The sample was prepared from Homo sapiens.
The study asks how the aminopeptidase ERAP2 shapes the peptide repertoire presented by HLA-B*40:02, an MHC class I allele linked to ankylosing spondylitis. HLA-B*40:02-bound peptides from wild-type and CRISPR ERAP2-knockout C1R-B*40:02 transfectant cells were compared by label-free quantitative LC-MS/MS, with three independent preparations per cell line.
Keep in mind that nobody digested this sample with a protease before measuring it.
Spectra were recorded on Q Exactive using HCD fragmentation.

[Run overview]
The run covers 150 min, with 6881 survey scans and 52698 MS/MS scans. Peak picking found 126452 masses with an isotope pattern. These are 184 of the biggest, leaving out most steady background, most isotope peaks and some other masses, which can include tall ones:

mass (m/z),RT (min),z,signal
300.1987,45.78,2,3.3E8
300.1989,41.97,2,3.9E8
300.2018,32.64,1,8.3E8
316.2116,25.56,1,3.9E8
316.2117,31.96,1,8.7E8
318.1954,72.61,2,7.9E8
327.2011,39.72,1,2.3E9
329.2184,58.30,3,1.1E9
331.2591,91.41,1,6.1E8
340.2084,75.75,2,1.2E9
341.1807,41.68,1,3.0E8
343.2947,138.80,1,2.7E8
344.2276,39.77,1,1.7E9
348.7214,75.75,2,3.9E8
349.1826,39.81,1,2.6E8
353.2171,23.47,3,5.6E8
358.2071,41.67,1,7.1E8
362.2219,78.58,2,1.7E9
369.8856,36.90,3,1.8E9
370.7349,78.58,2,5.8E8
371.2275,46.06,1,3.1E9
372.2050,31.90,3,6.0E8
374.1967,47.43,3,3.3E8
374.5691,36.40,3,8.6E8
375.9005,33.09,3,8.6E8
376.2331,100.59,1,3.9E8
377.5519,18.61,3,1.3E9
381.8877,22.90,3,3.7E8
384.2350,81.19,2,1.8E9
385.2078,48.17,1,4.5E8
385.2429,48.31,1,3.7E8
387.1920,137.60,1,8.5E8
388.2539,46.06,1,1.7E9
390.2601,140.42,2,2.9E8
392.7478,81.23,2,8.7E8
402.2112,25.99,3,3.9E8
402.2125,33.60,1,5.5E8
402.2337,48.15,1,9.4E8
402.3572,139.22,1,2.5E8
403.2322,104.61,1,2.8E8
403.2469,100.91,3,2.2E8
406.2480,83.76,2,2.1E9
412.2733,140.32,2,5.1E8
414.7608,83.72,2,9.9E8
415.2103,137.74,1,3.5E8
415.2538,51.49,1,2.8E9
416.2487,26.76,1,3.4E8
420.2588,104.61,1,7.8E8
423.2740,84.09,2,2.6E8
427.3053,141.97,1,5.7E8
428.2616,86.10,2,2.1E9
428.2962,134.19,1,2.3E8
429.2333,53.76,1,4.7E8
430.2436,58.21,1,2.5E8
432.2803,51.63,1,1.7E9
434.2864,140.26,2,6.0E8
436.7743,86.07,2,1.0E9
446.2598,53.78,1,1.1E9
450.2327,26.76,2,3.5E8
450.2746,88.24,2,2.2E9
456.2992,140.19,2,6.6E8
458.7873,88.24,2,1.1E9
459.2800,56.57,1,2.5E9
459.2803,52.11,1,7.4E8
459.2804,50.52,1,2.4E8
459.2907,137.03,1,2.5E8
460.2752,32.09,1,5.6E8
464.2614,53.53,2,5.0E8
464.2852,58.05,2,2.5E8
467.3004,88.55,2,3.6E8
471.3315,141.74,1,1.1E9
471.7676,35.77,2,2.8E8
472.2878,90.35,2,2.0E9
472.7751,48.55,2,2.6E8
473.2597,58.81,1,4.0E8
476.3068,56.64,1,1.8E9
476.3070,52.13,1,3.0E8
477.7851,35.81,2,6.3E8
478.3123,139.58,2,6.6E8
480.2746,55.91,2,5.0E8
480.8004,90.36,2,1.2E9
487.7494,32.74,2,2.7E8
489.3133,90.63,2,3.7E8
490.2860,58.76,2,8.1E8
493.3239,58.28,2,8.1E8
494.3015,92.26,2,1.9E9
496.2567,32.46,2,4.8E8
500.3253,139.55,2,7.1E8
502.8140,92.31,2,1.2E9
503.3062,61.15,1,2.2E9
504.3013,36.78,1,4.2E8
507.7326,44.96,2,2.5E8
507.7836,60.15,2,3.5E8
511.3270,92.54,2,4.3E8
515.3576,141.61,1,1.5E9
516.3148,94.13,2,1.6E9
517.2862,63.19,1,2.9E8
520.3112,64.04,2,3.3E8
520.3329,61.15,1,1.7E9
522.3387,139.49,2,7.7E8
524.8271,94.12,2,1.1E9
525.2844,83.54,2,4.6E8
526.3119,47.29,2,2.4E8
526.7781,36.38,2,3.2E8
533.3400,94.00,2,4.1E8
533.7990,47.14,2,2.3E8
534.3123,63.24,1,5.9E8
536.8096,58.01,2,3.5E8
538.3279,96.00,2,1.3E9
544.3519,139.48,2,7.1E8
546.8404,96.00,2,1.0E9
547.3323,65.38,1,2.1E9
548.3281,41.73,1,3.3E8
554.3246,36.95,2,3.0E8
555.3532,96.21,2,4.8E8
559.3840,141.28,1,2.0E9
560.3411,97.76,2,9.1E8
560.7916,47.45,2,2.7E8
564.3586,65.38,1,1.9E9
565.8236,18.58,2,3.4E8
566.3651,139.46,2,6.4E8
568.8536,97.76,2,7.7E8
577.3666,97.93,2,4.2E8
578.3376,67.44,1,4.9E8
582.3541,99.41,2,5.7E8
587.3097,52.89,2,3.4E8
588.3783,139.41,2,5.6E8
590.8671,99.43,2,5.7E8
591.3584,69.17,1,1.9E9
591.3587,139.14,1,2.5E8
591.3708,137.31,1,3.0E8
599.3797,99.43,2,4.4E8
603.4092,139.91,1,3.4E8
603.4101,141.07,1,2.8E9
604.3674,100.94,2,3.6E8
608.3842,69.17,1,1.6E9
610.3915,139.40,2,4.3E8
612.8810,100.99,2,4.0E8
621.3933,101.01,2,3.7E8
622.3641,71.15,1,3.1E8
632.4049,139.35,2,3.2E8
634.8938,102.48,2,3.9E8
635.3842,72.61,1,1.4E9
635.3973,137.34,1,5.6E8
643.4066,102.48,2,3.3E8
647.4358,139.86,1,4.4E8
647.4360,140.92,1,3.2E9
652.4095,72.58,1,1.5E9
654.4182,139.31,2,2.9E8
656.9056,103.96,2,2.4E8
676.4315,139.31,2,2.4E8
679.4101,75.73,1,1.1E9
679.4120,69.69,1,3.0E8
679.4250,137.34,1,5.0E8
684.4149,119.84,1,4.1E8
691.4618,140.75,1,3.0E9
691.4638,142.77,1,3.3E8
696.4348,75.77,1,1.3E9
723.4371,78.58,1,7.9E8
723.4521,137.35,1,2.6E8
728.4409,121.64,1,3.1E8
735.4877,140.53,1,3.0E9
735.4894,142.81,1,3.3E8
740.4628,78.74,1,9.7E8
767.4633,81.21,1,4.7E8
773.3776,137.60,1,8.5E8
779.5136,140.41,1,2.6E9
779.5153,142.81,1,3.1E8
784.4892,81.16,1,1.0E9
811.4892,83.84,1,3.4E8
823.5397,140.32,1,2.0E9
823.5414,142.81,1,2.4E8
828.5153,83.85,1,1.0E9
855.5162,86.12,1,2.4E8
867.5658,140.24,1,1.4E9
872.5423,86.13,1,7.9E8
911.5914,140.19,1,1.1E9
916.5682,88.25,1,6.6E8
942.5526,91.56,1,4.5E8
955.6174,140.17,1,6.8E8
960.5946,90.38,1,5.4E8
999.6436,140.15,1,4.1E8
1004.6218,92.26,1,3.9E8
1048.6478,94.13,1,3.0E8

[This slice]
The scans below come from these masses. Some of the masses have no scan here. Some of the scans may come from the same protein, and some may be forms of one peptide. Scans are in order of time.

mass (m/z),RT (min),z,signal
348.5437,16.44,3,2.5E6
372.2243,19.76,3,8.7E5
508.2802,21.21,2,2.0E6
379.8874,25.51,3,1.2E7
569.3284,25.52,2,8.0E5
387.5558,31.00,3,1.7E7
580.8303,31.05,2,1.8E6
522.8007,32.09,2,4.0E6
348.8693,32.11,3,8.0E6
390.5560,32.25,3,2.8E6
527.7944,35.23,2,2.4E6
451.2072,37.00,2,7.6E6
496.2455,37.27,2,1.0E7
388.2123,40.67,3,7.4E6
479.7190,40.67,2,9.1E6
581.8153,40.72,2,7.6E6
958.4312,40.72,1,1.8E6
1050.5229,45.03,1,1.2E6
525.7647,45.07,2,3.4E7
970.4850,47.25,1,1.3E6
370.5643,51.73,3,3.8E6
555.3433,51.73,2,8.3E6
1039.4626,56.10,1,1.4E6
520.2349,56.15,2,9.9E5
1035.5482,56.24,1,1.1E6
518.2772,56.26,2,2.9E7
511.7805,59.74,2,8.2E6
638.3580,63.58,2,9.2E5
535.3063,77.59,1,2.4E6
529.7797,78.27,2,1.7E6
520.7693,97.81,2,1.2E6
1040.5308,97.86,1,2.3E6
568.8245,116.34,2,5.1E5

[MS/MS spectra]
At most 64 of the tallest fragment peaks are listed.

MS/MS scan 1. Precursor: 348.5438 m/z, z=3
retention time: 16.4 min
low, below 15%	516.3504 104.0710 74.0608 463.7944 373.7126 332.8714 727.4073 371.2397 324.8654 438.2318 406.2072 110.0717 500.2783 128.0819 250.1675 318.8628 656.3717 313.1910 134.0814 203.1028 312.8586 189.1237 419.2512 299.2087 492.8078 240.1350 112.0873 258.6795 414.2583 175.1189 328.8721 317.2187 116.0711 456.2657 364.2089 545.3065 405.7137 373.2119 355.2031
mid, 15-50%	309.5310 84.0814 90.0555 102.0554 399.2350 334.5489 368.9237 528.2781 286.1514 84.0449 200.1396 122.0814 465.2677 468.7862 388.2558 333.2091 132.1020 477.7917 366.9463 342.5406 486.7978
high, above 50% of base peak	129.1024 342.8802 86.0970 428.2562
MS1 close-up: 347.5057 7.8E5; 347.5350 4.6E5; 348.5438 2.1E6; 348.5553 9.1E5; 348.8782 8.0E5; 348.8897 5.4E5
Matched peaks:
ion	m/z
y1+	90.06
y2+	189.12
y3+	317.22
y4+	388.26
y5+	516.35
y5++	258.68
b2+	286.15
b3+	399.24
b4+	528.28
b5+	656.37
b6+	727.41
b6++	364.21
b7++	428.26
b8++	477.79
y3-H2O+	299.21
y5-NH3++	250.17
b6-H2O++	355.20
b7-H2O++	419.25
b8-H2O++	468.79
a3+	371.24
parent-H2O+++	342.54
E-H2O immonium	84.04
K-NH3 immonium	84.08
L/I immonium	86.10
E immonium	102.06
R-NH3 immonium	112.09
Peptide matches:
- RELEKAKVA - confident

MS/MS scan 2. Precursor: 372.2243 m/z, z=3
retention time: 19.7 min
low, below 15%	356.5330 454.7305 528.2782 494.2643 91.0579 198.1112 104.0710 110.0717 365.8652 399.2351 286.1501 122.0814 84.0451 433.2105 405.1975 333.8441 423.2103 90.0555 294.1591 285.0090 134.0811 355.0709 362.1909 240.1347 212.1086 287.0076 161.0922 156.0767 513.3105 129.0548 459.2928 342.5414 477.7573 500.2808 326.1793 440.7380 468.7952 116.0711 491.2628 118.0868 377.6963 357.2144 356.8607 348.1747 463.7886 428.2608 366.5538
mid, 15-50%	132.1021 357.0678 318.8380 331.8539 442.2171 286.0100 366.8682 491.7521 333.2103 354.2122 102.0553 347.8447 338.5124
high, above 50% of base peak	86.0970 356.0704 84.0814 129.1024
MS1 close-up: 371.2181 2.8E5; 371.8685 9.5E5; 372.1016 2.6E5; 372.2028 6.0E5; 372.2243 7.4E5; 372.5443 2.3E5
Against scan 1, the neutral mass is about 71.04 Da heavier. Recurring here: that scan's b2+, b3+, b4+, b7++ and y1+. Shifted by that mass, divided by the ion's charge: that scan's b8++ to 513.31 (b9++ here), y4+ to 459.29 (y5+ here).
Matched peaks:
ion	m/z
y1+	90.06
y2+	161.09
y5+	459.29
b2+	286.15
b3+	399.24
b4+	528.28
b7++	428.26
b9++	513.31
a4+	500.28
parent-NH3+++	366.55
E-H2O immonium	84.05
K-NH3 immonium	84.08
L/I immonium	86.10
E immonium	102.06
Peptide matches:
- RELEKAKVAA - confident

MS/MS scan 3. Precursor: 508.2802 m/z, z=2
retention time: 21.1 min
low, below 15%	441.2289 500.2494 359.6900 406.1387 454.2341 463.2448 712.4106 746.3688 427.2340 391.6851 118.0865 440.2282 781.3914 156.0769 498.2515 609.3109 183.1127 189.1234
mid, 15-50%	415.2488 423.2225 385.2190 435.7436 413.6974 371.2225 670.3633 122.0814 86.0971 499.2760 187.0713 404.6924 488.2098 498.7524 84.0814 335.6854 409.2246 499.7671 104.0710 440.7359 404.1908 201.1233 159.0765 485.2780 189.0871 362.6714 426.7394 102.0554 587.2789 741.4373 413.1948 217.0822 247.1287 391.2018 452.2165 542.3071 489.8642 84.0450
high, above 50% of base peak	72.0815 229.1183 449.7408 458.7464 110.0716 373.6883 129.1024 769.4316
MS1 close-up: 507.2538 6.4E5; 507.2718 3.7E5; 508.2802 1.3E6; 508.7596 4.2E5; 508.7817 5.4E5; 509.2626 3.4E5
Matched peaks:
ion	m/z
y1+	118.09
y2+	247.13
y7++	415.25
b2+	187.07
b5+	542.31
b6+	670.36
b6++	335.69
b7+	769.43
b7++	385.22
b8++	449.74
y2-H2O+	229.12
b8-H2O++	440.74
b8-NH3++	441.23
a2+	159.08
a7+	741.44
parent-H2O++	499.28
parent-NH3++	499.77
V immonium	72.08
E-H2O immonium	84.05
K-NH3 immonium	84.08
E immonium	102.06
Peptide matches:
- GEARKQVEV - confident

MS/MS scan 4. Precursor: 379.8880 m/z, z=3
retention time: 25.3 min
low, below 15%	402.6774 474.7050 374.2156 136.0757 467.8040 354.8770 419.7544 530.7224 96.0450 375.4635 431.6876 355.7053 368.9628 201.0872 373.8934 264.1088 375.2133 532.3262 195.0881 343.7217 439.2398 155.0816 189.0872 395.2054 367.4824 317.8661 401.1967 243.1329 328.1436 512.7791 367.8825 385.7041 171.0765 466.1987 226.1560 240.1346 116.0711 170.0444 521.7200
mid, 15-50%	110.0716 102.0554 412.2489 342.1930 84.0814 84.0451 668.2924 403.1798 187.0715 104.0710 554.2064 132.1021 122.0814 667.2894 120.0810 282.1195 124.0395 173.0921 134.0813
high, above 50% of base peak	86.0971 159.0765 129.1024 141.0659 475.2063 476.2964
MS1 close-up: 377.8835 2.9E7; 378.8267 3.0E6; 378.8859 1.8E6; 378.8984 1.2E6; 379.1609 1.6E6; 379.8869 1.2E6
Matched peaks:
ion	m/z
y1+	132.10
y5++	343.72
y6++	412.25
y7++	476.30
y7+++	317.87
b2+	187.07
a2+	159.08
parent-NH3+++	374.22
int(EKH)	395.21
E-H2O immonium	84.05
K-NH3 immonium	84.08
L/I immonium	86.10
E immonium	102.06
H immonium	110.07
Peptide matches:
- GEKHRELRL - probable

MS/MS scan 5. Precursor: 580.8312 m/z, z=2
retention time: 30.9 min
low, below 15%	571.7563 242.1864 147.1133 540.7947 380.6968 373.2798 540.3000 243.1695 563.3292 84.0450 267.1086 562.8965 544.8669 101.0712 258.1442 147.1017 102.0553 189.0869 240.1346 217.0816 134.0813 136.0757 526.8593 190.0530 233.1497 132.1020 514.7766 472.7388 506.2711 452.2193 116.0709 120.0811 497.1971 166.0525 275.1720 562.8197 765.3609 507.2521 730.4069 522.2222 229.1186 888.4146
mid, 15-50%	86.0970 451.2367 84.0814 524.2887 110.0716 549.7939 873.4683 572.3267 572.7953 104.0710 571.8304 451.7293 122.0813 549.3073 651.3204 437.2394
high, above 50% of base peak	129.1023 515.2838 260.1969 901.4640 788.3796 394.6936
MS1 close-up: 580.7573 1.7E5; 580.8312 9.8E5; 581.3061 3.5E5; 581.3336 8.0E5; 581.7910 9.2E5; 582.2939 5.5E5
Matched peaks:
ion	m/z
y1+	132.10
y2+	260.20
y3+	373.28
b2+	267.11
b5+	651.32
b6+	788.38
b6++	394.69
b7+	901.46
b7++	451.24
b8++	515.28
y2-H2O+	242.19
y2-NH3+	243.17
a7+	873.47
parent-H2O++	571.83
int(VE)	229.12
E-H2O immonium	84.05
K-NH3 immonium	84.08
L/I immonium	86.10
E immonium	102.06
H immonium	110.07
parent-H2O++ M+1	572.33
Peptide matches:
- HERVEHIKL - confident

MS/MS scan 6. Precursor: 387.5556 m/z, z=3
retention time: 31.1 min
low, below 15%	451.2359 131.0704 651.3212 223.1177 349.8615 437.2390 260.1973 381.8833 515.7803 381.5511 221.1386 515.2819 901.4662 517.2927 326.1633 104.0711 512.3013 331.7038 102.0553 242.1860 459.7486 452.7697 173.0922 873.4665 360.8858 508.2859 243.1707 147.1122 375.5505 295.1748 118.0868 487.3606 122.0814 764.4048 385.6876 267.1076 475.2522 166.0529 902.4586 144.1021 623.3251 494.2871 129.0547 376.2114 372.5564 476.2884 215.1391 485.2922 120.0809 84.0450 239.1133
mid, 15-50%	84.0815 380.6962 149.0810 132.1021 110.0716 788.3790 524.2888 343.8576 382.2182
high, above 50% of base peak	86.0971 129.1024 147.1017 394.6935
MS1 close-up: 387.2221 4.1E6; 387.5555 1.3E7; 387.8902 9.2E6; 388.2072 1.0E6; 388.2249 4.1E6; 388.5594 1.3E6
The same neutral mass as scan 5, at another charge and at about the same time. Recurring here: that scan's b5+, b6+, b6++, b7+, b7++, b8++, y1+ and y2+.
Matched peaks:
ion	m/z
y1+	132.10
y2+	260.20
y8++	512.30
b2+	267.11
b5+	651.32
b5++	326.16
b6+	788.38
b6++	394.69
b7+	901.47
b7++	451.24
b8++	515.28
y2-H2O+	242.19
y2-NH3+	243.17
b6-H2O++	385.69
a2+	239.11
a5+	623.33
a7+	873.47
parent-H2O+++	381.55
parent-NH3+++	381.88
int(EHIK)	508.29
E-H2O immonium	84.05
K-NH3 immonium	84.08
L/I immonium	86.10
E immonium	102.06
H immonium	110.07
b8++ M+1	515.78
Peptide matches:
- HERVEHIKL - confident

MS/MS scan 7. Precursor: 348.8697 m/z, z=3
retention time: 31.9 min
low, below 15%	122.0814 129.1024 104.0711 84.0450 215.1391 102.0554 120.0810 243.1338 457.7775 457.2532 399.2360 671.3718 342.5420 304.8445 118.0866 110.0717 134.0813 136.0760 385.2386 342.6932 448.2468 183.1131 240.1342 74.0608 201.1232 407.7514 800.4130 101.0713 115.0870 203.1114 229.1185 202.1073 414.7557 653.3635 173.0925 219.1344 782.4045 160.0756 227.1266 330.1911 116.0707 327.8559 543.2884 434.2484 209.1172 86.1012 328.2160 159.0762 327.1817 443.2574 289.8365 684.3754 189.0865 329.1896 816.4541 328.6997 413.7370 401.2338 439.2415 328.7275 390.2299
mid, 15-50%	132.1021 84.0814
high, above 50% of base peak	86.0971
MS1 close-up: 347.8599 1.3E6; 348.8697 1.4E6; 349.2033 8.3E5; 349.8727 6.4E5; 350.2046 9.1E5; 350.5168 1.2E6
Matched peaks:
ion	m/z
y1+	132.10
y2+	219.13
b2+	243.13
b7++	413.74
b8++	457.25
y2-H2O+	201.12
b8-H2O++	448.25
a2+	215.14
T immonium	74.06
E-H2O immonium	84.05
K-NH3 immonium	84.08
L/I immonium	86.10
E immonium	102.06
Peptide matches:
- LEKKETPSL - probable

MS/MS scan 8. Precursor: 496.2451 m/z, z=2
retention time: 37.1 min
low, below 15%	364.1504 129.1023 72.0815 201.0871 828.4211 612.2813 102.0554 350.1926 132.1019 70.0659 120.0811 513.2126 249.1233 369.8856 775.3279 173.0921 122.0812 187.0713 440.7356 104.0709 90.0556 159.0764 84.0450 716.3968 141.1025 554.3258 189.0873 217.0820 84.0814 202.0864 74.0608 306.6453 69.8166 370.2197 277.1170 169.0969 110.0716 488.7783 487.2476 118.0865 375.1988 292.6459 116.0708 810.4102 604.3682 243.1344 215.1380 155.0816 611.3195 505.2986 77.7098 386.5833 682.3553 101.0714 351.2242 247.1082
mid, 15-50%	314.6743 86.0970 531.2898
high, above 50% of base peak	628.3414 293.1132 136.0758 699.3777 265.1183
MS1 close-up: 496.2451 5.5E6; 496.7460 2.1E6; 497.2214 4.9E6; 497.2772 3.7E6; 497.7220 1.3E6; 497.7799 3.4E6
Matched peaks:
ion	m/z
y1+	90.06
y3+	375.20
y5+	531.29
y6+	628.34
y6++	314.67
y7+	699.38
y7++	350.19
y8+	828.42
b2+	293.11
b3+	364.15
y2-H2O+	201.09
y6-NH3+	611.32
y7-NH3+	682.36
y8-H2O+	810.41
a2+	265.12
int(AP-CO)	141.10
int(PG)	155.08
int(AP)	169.10
P immonium	70.07
V immonium	72.08
E-H2O immonium	84.05
E immonium	102.06
Y immonium	136.08
Peptide matches:
- YEAPGVREA - confident

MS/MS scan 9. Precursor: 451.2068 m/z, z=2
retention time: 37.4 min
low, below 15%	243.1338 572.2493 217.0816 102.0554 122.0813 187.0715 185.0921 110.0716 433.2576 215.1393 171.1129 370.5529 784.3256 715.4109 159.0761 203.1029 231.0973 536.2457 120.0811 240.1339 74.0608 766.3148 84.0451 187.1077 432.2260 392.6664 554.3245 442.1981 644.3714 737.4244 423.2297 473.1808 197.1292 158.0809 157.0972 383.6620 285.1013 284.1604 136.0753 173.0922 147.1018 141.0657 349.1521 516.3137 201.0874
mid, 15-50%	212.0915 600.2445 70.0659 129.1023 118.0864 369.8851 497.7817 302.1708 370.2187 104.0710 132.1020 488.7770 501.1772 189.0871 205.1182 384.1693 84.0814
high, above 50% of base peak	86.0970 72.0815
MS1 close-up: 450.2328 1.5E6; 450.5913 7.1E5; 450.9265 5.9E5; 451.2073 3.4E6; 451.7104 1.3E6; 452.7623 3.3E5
Matched peaks:
ion	m/z
y1+	118.09
y2+	205.12
y3+	302.17
b2+	217.08
b4+	501.18
b5+	600.24
b6++	349.15
b7+	784.33
b7++	392.67
y2-H2O+	187.11
y3-H2O+	284.16
b5-CH4SO+	536.25
b7-H2O+	766.31
b7-H2O++	383.66
a2+	189.09
a4+	473.18
a5+	572.25
parent-H2O++	442.20
int(M(ox)HV)	384.17
P immonium	70.07
V immonium	72.08
E-H2O immonium	84.05
E immonium	102.06
H immonium	110.07
Peptide matches:
- SEM(ox)HVPSV - confident

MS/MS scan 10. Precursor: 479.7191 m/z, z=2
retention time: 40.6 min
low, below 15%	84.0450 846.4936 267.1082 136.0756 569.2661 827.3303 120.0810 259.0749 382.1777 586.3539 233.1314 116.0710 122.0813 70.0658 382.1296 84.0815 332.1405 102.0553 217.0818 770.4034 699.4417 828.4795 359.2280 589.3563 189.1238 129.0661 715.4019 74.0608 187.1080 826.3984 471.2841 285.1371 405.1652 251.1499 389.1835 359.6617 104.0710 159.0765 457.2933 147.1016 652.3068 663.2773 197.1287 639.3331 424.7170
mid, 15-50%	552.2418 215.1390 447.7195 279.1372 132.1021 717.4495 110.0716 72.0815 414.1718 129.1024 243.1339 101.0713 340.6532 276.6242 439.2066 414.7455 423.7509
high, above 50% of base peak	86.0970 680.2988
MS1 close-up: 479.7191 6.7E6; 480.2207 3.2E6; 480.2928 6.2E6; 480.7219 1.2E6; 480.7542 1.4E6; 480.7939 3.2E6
Matched peaks:
ion	m/z
y1+	132.10
y2+	279.14
b2+	267.11
b5+	552.24
b5++	276.62
b6+	680.30
b6++	340.65
b7+	827.33
b7++	414.17
y2-CH4SO+	215.14
y3-H2O+	389.18
b6-NH3+	663.28
b6-NH3++	332.14
b7-H2O++	405.17
a6+	652.31
parent-CH4SO++	447.72
V immonium	72.08
E-H2O immonium	84.05
L/I immonium	86.10
Q immonium	101.07
E immonium	102.06
H immonium	110.07
Peptide matches:
- HEDVAQM(ox)L - confident
Further peaks fit a co-eluting peptide: LEKKLSEL, charge 2, m/z 480.29; its peaks: b2+ 243.13, y5+ 589.36, b6+ 699.44, y6+ 717.45, b7+ 828.48, y7+ 846.49

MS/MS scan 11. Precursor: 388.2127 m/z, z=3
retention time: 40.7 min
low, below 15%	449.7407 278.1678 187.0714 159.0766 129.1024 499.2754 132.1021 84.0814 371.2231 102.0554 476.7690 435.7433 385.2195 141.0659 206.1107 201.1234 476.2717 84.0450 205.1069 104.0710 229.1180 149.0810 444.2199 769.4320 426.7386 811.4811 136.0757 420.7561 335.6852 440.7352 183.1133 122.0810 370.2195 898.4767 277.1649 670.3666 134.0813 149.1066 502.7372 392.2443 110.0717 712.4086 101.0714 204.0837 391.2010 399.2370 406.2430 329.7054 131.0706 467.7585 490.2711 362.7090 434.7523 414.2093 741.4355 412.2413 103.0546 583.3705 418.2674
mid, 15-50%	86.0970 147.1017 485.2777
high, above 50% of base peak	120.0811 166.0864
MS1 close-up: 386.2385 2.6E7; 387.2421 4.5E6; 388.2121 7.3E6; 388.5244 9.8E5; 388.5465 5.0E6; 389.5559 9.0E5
Against scan 3, this peptide measures about 147.07 Da heavier. Recurring here: that scan's b2+, b6+, b6++, b7+, b7++ and b8++.
Matched peaks:
ion	m/z
y1+	166.09
b2+	187.07
b4+	414.21
b6+	670.37
b6++	335.69
b7+	769.43
b7++	385.22
b8+	898.48
b8++	449.74
b9++	499.28
b8-H2O++	440.74
b9-H2O++	490.27
a2+	159.08
a7+	741.44
int(VE-CO)	201.12
int(VE)	229.12
E-H2O immonium	84.05
K-NH3 immonium	84.08
Q immonium	101.07
E immonium	102.06
F immonium	120.08
Peptide matches:
- GEARKQVEVF - confident

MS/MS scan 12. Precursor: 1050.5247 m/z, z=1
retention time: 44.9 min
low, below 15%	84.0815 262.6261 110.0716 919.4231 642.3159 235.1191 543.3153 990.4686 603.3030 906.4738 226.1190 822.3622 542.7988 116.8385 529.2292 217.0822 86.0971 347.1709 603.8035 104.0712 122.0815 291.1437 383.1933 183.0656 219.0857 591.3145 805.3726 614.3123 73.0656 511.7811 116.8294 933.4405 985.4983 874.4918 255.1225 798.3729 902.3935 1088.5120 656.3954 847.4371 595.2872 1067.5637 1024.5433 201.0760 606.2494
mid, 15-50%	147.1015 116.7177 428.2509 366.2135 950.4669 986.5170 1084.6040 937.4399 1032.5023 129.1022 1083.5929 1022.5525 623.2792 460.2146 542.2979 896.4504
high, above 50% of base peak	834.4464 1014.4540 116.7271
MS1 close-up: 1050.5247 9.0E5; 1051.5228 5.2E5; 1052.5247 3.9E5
Matched peaks:
ion	m/z
y4+	428.25
y5+	591.31
y7+	834.45
b2+	217.08
b4+	460.21
b5+	623.28
b8+	919.42
b5-NH3+	606.25
b8-NH3+	902.39
a5+	595.29
parent-H2O+	1032.50
L/I immonium	86.10
Peptide matches:
- SESRYPQAL - confident

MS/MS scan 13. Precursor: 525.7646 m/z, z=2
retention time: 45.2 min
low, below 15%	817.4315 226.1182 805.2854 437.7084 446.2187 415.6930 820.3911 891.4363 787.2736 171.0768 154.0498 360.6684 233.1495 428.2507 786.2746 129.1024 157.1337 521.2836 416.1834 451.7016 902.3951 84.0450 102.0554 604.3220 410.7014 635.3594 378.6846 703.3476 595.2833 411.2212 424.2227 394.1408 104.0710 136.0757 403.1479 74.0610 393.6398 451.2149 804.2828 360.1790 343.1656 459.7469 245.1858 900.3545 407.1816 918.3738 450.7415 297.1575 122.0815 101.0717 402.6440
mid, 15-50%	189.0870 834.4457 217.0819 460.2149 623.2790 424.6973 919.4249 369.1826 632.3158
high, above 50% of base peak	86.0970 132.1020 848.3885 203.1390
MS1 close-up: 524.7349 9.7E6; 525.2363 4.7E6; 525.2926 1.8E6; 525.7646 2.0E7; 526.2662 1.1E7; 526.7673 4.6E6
Same neutral mass as scan 12, in a different charge state and at about the same time. Shared peaks include that scan's b2+, b4+, b5+, b8+, y4+ and y7+.
Matched peaks:
ion	m/z
y1+	132.10
y2+	203.14
y4+	428.25
y7+	834.45
b2+	217.08
b4+	460.21
b5+	623.28
b6++	360.67
b7+	848.39
b7++	424.70
b8+	919.42
y4-NH3+	411.22
b7-H2O++	415.69
b7-NH3++	416.18
b8-NH3+	902.40
b8-H2O++	451.21
b8-NH3++	451.70
a2+	189.09
a5+	595.28
a7+	820.39
a8+	891.44
int(PQ)	226.12
int(PQA)	297.16
E-H2O immonium	84.05
L/I immonium	86.10
Q immonium	101.07
E immonium	102.06
Y immonium	136.08
Peptide matches:
- SESRYPQAL - confident

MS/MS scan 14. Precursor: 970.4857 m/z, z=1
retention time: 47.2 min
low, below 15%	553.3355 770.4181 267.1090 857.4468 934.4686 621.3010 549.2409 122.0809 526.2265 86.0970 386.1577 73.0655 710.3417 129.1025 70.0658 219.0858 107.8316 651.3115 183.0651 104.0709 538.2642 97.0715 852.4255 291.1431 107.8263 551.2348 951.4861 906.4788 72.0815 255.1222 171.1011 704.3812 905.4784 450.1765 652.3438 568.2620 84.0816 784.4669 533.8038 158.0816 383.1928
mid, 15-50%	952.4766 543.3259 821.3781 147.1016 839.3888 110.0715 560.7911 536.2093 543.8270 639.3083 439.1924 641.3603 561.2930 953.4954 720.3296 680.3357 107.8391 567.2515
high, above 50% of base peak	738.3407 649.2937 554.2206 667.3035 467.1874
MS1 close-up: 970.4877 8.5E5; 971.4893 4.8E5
Matched peaks:
ion	m/z
y6+	641.36
b4+	467.19
b5+	554.22
b6+	667.30
b7+	738.34
b8+	839.39
b5-H2O+	536.21
b6-H2O+	649.29
b7-H2O+	720.33
b8-H2O+	821.38
a4+	439.19
a5+	526.23
a6+	639.31
a7+	710.34
parent-H2O+	952.48
int(EH)	267.11
L/I immonium	86.10
H immonium	110.07
Peptide matches:
- AEEHSIATL - confident

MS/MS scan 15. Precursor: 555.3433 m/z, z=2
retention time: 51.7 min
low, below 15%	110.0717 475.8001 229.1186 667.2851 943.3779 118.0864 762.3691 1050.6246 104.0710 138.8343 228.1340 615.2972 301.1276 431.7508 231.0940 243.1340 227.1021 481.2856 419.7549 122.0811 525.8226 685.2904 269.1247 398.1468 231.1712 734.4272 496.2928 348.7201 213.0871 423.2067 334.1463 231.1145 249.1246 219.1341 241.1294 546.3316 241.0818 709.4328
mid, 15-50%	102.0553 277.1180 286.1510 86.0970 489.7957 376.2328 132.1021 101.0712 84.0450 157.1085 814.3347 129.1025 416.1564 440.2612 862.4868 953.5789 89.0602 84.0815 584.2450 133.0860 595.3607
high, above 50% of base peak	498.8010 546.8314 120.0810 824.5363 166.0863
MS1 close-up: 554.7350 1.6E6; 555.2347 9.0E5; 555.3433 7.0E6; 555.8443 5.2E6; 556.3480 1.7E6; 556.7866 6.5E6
Matched peaks:
ion	m/z
y1+	132.10
y2+	231.17
y7+	824.54
y8+	953.58
b2+	286.15
b4+	496.29
b5+	595.36
b6++	376.23
b7++	440.26
b8++	489.80
b2-NH3+	269.12
b6-NH3+	734.43
b7-NH3+	862.49
b7-NH3++	431.75
b8-NH3++	481.29
parent-NH3++	546.83
E-H2O immonium	84.05
L/I immonium	86.10
Q immonium	101.07
E immonium	102.06
Peptide matches:
- REPLVRQVL - confident

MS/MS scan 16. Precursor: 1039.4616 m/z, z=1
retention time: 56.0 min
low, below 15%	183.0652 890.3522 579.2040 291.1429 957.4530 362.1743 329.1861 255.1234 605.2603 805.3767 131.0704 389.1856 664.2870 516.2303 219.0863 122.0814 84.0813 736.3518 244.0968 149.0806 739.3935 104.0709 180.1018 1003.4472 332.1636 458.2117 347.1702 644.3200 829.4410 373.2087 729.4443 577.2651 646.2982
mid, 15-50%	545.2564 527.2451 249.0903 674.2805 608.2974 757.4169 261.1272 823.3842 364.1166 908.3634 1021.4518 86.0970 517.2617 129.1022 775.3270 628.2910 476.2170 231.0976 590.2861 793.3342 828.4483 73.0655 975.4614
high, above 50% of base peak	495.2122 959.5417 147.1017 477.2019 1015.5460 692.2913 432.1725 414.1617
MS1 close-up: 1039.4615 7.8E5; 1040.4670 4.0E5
Matched peaks:
ion	m/z
y4+	495.21
y5+	608.30
y7+	736.35
y8+	823.38
b5+	432.17
b6+	545.26
b7+	692.29
b8+	793.33
b9+	908.36
y4-H2O+	477.20
y5-H2O+	590.29
y8-H2O+	805.38
b5-H2O+	414.16
b6-H2O+	527.25
b7-CH4SO+	628.29
b7-H2O+	674.28
b8-H2O+	775.33
b9-H2O+	890.35
a6+	517.26
parent-CH4SO+	975.46
parent-H2O+	1021.45
int(M(ox)T)	249.09
int(IM(ox))	261.13
int(AIM(ox))	332.16
int(IM(ox)T)	362.17
int(M(ox)TD)	364.12
int(GAIM(ox))	389.19
L/I immonium	86.10
Peptide matches:
- SESGAIM(ox)TDL - confident

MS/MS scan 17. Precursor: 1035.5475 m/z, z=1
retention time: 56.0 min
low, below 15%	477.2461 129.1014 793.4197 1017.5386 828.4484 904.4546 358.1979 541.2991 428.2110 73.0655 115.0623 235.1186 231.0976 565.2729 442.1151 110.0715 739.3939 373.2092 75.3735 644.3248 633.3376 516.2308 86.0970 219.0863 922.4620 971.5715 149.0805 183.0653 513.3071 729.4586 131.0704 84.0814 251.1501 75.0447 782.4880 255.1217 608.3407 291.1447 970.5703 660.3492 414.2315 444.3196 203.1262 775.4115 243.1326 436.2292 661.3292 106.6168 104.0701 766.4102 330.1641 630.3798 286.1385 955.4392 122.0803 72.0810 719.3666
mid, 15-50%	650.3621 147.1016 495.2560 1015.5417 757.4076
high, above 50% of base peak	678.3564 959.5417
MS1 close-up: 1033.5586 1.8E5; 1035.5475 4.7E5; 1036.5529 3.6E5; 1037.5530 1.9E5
Matched peaks:
ion	m/z
y3+	358.20
y4+	495.26
y5+	608.34
y7+	793.42
y8+	922.46
b2+	243.13
b4+	428.21
b5+	541.30
b6+	678.36
b7+	775.41
b8+	904.45
y4-H2O+	477.25
y6-NH3+	719.37
b6-H2O+	660.35
b6-NH3+	661.33
b7-H2O+	757.41
a6+	650.36
parent-H2O+	1017.54
int(HP)	235.12
int(IH)	251.15
int(GQIH)	436.23
L/I immonium	86.10
H immonium	110.07
Peptide matches:
- LEGQIHPEL - confident

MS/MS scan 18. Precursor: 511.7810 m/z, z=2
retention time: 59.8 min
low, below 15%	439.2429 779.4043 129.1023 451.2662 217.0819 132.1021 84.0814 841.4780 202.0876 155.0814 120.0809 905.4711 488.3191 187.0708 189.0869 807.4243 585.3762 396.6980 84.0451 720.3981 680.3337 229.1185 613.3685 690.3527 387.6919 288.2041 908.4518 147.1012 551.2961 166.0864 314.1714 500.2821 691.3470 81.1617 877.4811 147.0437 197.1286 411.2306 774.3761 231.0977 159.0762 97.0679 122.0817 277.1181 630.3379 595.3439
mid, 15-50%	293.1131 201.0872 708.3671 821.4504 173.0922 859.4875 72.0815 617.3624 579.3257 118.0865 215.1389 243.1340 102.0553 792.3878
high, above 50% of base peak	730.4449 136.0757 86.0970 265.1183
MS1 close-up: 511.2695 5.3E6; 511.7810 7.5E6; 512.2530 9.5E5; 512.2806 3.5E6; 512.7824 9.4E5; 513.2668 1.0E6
Matched peaks:
ion	m/z
y1+	118.09
y4+	488.32
y5+	617.36
y6+	730.44
y7+	859.49
b2+	293.11
b5+	691.35
b6+	792.39
b6++	396.70
b7+	905.47
y7-H2O+	841.48
b6-H2O+	774.38
b6-H2O++	387.69
a2+	265.12
a7+	877.48
int(TI-H2O)	197.13
int(TI)	215.14
int(EI)	243.13
int(IERT)	500.28
V immonium	72.08
E-H2O immonium	84.05
L/I immonium	86.10
E immonium	102.06
Y immonium	136.08
Peptide matches:
- YEIERTIV - confident

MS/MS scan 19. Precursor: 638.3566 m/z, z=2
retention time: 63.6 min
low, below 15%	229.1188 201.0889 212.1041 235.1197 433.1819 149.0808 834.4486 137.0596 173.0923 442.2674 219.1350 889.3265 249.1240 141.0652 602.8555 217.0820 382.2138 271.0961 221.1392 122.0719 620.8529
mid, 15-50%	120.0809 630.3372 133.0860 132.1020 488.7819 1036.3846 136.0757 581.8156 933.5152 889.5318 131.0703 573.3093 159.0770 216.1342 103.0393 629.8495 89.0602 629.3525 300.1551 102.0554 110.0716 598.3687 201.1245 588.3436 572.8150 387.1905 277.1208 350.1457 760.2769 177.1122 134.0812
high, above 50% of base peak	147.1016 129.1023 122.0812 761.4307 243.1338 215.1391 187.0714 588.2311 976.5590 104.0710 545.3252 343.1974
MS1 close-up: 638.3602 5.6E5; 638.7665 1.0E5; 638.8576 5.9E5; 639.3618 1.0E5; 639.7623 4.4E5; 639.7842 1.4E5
Matched peaks:
ion	m/z
y1+	132.10
y3+	343.20
y4+	442.27
y5+	598.37
y6+	761.43
y7+	889.53
y8+	976.56
y8++	488.78
y9++	545.33
b2+	187.07
b3+	300.16
b4+	387.19
b7+	834.45
b8+	933.52
b10++	572.82
y2-NH3+	229.12
a2+	159.08
parent-H2O++	629.35
parent-NH3++	629.85
E immonium	102.06
Y immonium	136.08
Peptide matches:
- GELSKYRVPNL - confident

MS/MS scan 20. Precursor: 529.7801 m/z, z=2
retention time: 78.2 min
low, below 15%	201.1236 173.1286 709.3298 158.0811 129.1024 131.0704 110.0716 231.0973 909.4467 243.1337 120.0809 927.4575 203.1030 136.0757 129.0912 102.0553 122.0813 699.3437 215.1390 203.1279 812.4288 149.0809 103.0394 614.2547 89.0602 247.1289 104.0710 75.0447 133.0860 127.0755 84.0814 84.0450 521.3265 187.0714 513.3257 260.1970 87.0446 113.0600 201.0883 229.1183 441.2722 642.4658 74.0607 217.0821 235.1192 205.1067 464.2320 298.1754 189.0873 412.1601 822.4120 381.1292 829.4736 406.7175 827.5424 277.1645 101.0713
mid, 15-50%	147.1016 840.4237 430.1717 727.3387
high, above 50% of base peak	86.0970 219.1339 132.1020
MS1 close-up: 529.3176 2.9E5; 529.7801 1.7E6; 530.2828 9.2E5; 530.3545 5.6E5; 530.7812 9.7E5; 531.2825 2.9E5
Matched peaks:
ion	m/z
y1+	132.10
y2+	219.13
b3+	430.17
b5+	614.25
b6+	727.34
b7+	840.42
b8+	927.46
b8++	464.23
y2-H2O+	201.12
b3-H2O+	412.16
b6-H2O+	709.33
b7-H2O+	822.41
b8-H2O+	909.45
a6+	699.34
a7+	812.43
int(HP)	235.12
int(PSI)	298.18
E-H2O immonium	84.05
L/I immonium	86.10
E immonium	102.06
H immonium	110.07
Y immonium	136.08
Peptide matches:
- YEHPSILSL - probable

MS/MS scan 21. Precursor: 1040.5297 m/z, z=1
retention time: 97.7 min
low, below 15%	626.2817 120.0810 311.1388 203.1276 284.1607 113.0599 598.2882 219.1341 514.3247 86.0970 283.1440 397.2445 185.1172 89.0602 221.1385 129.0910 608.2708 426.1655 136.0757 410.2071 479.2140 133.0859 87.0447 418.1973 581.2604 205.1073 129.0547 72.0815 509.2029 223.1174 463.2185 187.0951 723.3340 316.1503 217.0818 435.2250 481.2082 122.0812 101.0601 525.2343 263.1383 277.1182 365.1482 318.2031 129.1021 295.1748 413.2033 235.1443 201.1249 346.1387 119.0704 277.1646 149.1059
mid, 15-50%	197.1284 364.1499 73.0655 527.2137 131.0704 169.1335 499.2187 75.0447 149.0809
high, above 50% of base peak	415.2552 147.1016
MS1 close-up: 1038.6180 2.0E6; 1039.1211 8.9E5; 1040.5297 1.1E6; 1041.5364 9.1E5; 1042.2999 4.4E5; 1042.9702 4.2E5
Matched peaks:
ion	m/z
y2+	219.13
y3+	318.20
y4+	415.26
y5+	514.32
b2+	217.08
b3+	364.15
b4+	527.21
b5+	626.28
b6+	723.33
y2-H2O+	201.12
y4-H2O+	397.24
b4-H2O+	509.20
b5-H2O+	608.27
a4+	499.22
a5+	598.29
int(PVS)	284.16
int(FYV)	410.21
int(DFY)	426.17
int(DFYV)	525.23
V immonium	72.08
L/I immonium	86.10
F immonium	120.08
Y immonium	136.08
Peptide matches:
- TDFYVPVSL - confident

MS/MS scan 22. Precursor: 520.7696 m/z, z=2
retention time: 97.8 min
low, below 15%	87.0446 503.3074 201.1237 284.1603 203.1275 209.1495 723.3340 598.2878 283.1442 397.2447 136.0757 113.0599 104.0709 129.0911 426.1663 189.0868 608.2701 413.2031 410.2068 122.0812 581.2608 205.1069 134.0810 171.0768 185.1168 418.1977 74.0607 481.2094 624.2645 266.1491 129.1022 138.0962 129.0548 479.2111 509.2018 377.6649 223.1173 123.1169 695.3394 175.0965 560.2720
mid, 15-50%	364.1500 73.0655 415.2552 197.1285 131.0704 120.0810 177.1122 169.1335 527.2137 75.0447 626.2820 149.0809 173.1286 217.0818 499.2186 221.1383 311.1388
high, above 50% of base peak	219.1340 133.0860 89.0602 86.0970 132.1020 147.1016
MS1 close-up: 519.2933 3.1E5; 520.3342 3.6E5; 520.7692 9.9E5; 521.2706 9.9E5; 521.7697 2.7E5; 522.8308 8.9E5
The same neutral mass as scan 21, at another charge and at about the same time. Recurring here: scan 21's b2+, b3+, b4+, b5+, b6+, y2+ and y4+.
Matched peaks:
ion	m/z
y1+	132.10
y2+	219.13
y4+	415.26
b2+	217.08
b3+	364.15
b4+	527.21
b5+	626.28
b6+	723.33
y2-H2O+	201.12
y4-H2O+	397.24
b4-H2O+	509.20
b5-H2O+	608.27
a1+	74.06
a2+	189.09
a4+	499.22
a5+	598.29
a6+	695.34
int(PVS-H2O)	266.15
int(PVS)	284.16
int(FYV)	410.21
int(DFY)	426.17
L/I immonium	86.10
F immonium	120.08
Y immonium	136.08
Peptide matches:
- TDFYVPVSL - confident

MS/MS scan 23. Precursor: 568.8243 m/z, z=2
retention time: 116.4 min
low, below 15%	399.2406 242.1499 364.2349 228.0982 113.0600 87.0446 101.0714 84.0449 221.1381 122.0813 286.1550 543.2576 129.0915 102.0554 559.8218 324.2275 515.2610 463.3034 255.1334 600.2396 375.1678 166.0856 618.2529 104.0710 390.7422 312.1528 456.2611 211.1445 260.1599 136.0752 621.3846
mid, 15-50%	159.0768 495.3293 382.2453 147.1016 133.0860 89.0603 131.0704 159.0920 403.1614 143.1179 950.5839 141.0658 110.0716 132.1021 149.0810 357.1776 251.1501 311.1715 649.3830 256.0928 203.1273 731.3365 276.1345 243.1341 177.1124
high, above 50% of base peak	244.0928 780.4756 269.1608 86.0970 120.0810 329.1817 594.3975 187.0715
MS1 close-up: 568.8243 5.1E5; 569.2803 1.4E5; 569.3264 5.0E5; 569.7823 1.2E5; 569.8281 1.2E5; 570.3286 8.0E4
Matched peaks:
ion	m/z
y1+	132.10
y2+	269.16
y3+	382.25
y4+	495.33
y5+	594.40
y6+	780.48
y6++	390.74
y8+	950.58
b2+	187.07
b3+	244.09
b4+	357.18
b5+	543.26
y2-H2O+	251.15
y3-H2O+	364.23
a2+	159.08
a4+	329.18
a5+	515.26
parent-H2O++	559.82
int(WV)	286.16
int(LWV)	399.24
int(GLWV)	456.26
int(VILH)	463.30
E-H2O immonium	84.04
L/I immonium	86.10
E immonium	102.06
H immonium	110.07
W immonium	159.09
Peptide matches:
- GEGLWVILHL - probable

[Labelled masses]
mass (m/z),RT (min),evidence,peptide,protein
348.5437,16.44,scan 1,RELEKAKVA,LAMC1
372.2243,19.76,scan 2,RELEKAKVAA,LAMC1
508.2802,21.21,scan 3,GEARKQVEV,PSME2
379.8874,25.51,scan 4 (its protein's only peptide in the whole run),GEKHRELRL,CCDC12 (rests on one peptide)
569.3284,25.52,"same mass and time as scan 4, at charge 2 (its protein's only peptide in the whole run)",GEKHRELRL,CCDC12 (rests on one peptide)
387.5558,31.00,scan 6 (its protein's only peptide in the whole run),HERVEHIKL,MCCC2 (rests on one peptide)
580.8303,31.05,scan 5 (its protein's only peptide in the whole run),HERVEHIKL,MCCC2 (rests on one peptide)
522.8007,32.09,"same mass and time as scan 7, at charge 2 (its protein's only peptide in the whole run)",LEKKETPSL,TTC27 (rests on one peptide)
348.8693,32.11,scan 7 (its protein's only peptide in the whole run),LEKKETPSL,TTC27 (rests on one peptide)
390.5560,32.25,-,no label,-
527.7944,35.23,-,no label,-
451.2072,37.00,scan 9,SEM(ox)HVPSV,PIK3CD
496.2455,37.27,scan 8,YEAPGVREA,BCAS2
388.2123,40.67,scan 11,GEARKQVEVF,PSME2
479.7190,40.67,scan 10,HEDVAQM(ox)L,PIK3CD
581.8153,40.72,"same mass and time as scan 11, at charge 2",GEARKQVEVF,PSME2
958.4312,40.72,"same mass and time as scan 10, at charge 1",HEDVAQM(ox)L,PIK3CD
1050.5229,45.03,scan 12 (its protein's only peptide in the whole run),SESRYPQAL,MITD1 (rests on one peptide)
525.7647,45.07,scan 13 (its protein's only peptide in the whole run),SESRYPQAL,MITD1 (rests on one peptide)
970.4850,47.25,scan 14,AEEHSIATL,NUDCD1
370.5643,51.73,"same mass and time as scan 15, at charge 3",REPLVRQVL,SUPT6H
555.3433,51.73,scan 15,REPLVRQVL,SUPT6H
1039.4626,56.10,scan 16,SESGAIM(ox)TDL,PDCL3
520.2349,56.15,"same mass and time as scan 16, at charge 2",SESGAIM(ox)TDL,PDCL3
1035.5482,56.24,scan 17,LEGQIHPEL,NOMO2 (or a close relative)
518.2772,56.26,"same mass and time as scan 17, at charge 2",LEGQIHPEL,NOMO2 (or a close relative)
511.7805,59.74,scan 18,YEIERTIV,BCAS2
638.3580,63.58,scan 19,GELSKYRVPNL,CDKN3
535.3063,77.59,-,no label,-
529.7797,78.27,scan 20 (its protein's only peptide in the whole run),YEHPSILSL,BTD (rests on one peptide)
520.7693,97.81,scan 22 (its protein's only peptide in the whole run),TDFYVPVSL,ARSA (rests on one peptide)
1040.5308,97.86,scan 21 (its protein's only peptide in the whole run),TDFYVPVSL,ARSA (rests on one peptide)
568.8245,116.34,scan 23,GEGLWVILHL,PDCL3

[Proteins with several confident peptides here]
- Scans 1 and 2: 2 peptides of Laminin subunit gamma-1 (LAMC1, P11047). These scans cover residues 1150-1159 of its 1609 residues.
- Scans 3 and 11: 2 peptides of Proteasome activator complex subunit 2 (PSME2, Q9UL46). These scans cover residues 11-20 of its 239 residues.
- Scans 8 and 18: 2 peptides of Pre-mRNA-splicing factor SPF27 (BCAS2, O75934). These scans cover residues 23-31 and 193-200 of its 225 residues.
- Scans 9 and 10: 2 peptides of Phosphatidylinositol 4,5-bisphosphate 3-kinase catalytic subunit delta isoform (PIK3CD, O00329). These scans cover residues 558-565 and 653-660 of its 1044 residues.
- Scans 16 and 23: 2 peptides of Phosducin-like protein 3 (PDCL3, Q9H2J4). These scans cover residues 110-119 and 199-208 of its 239 residues.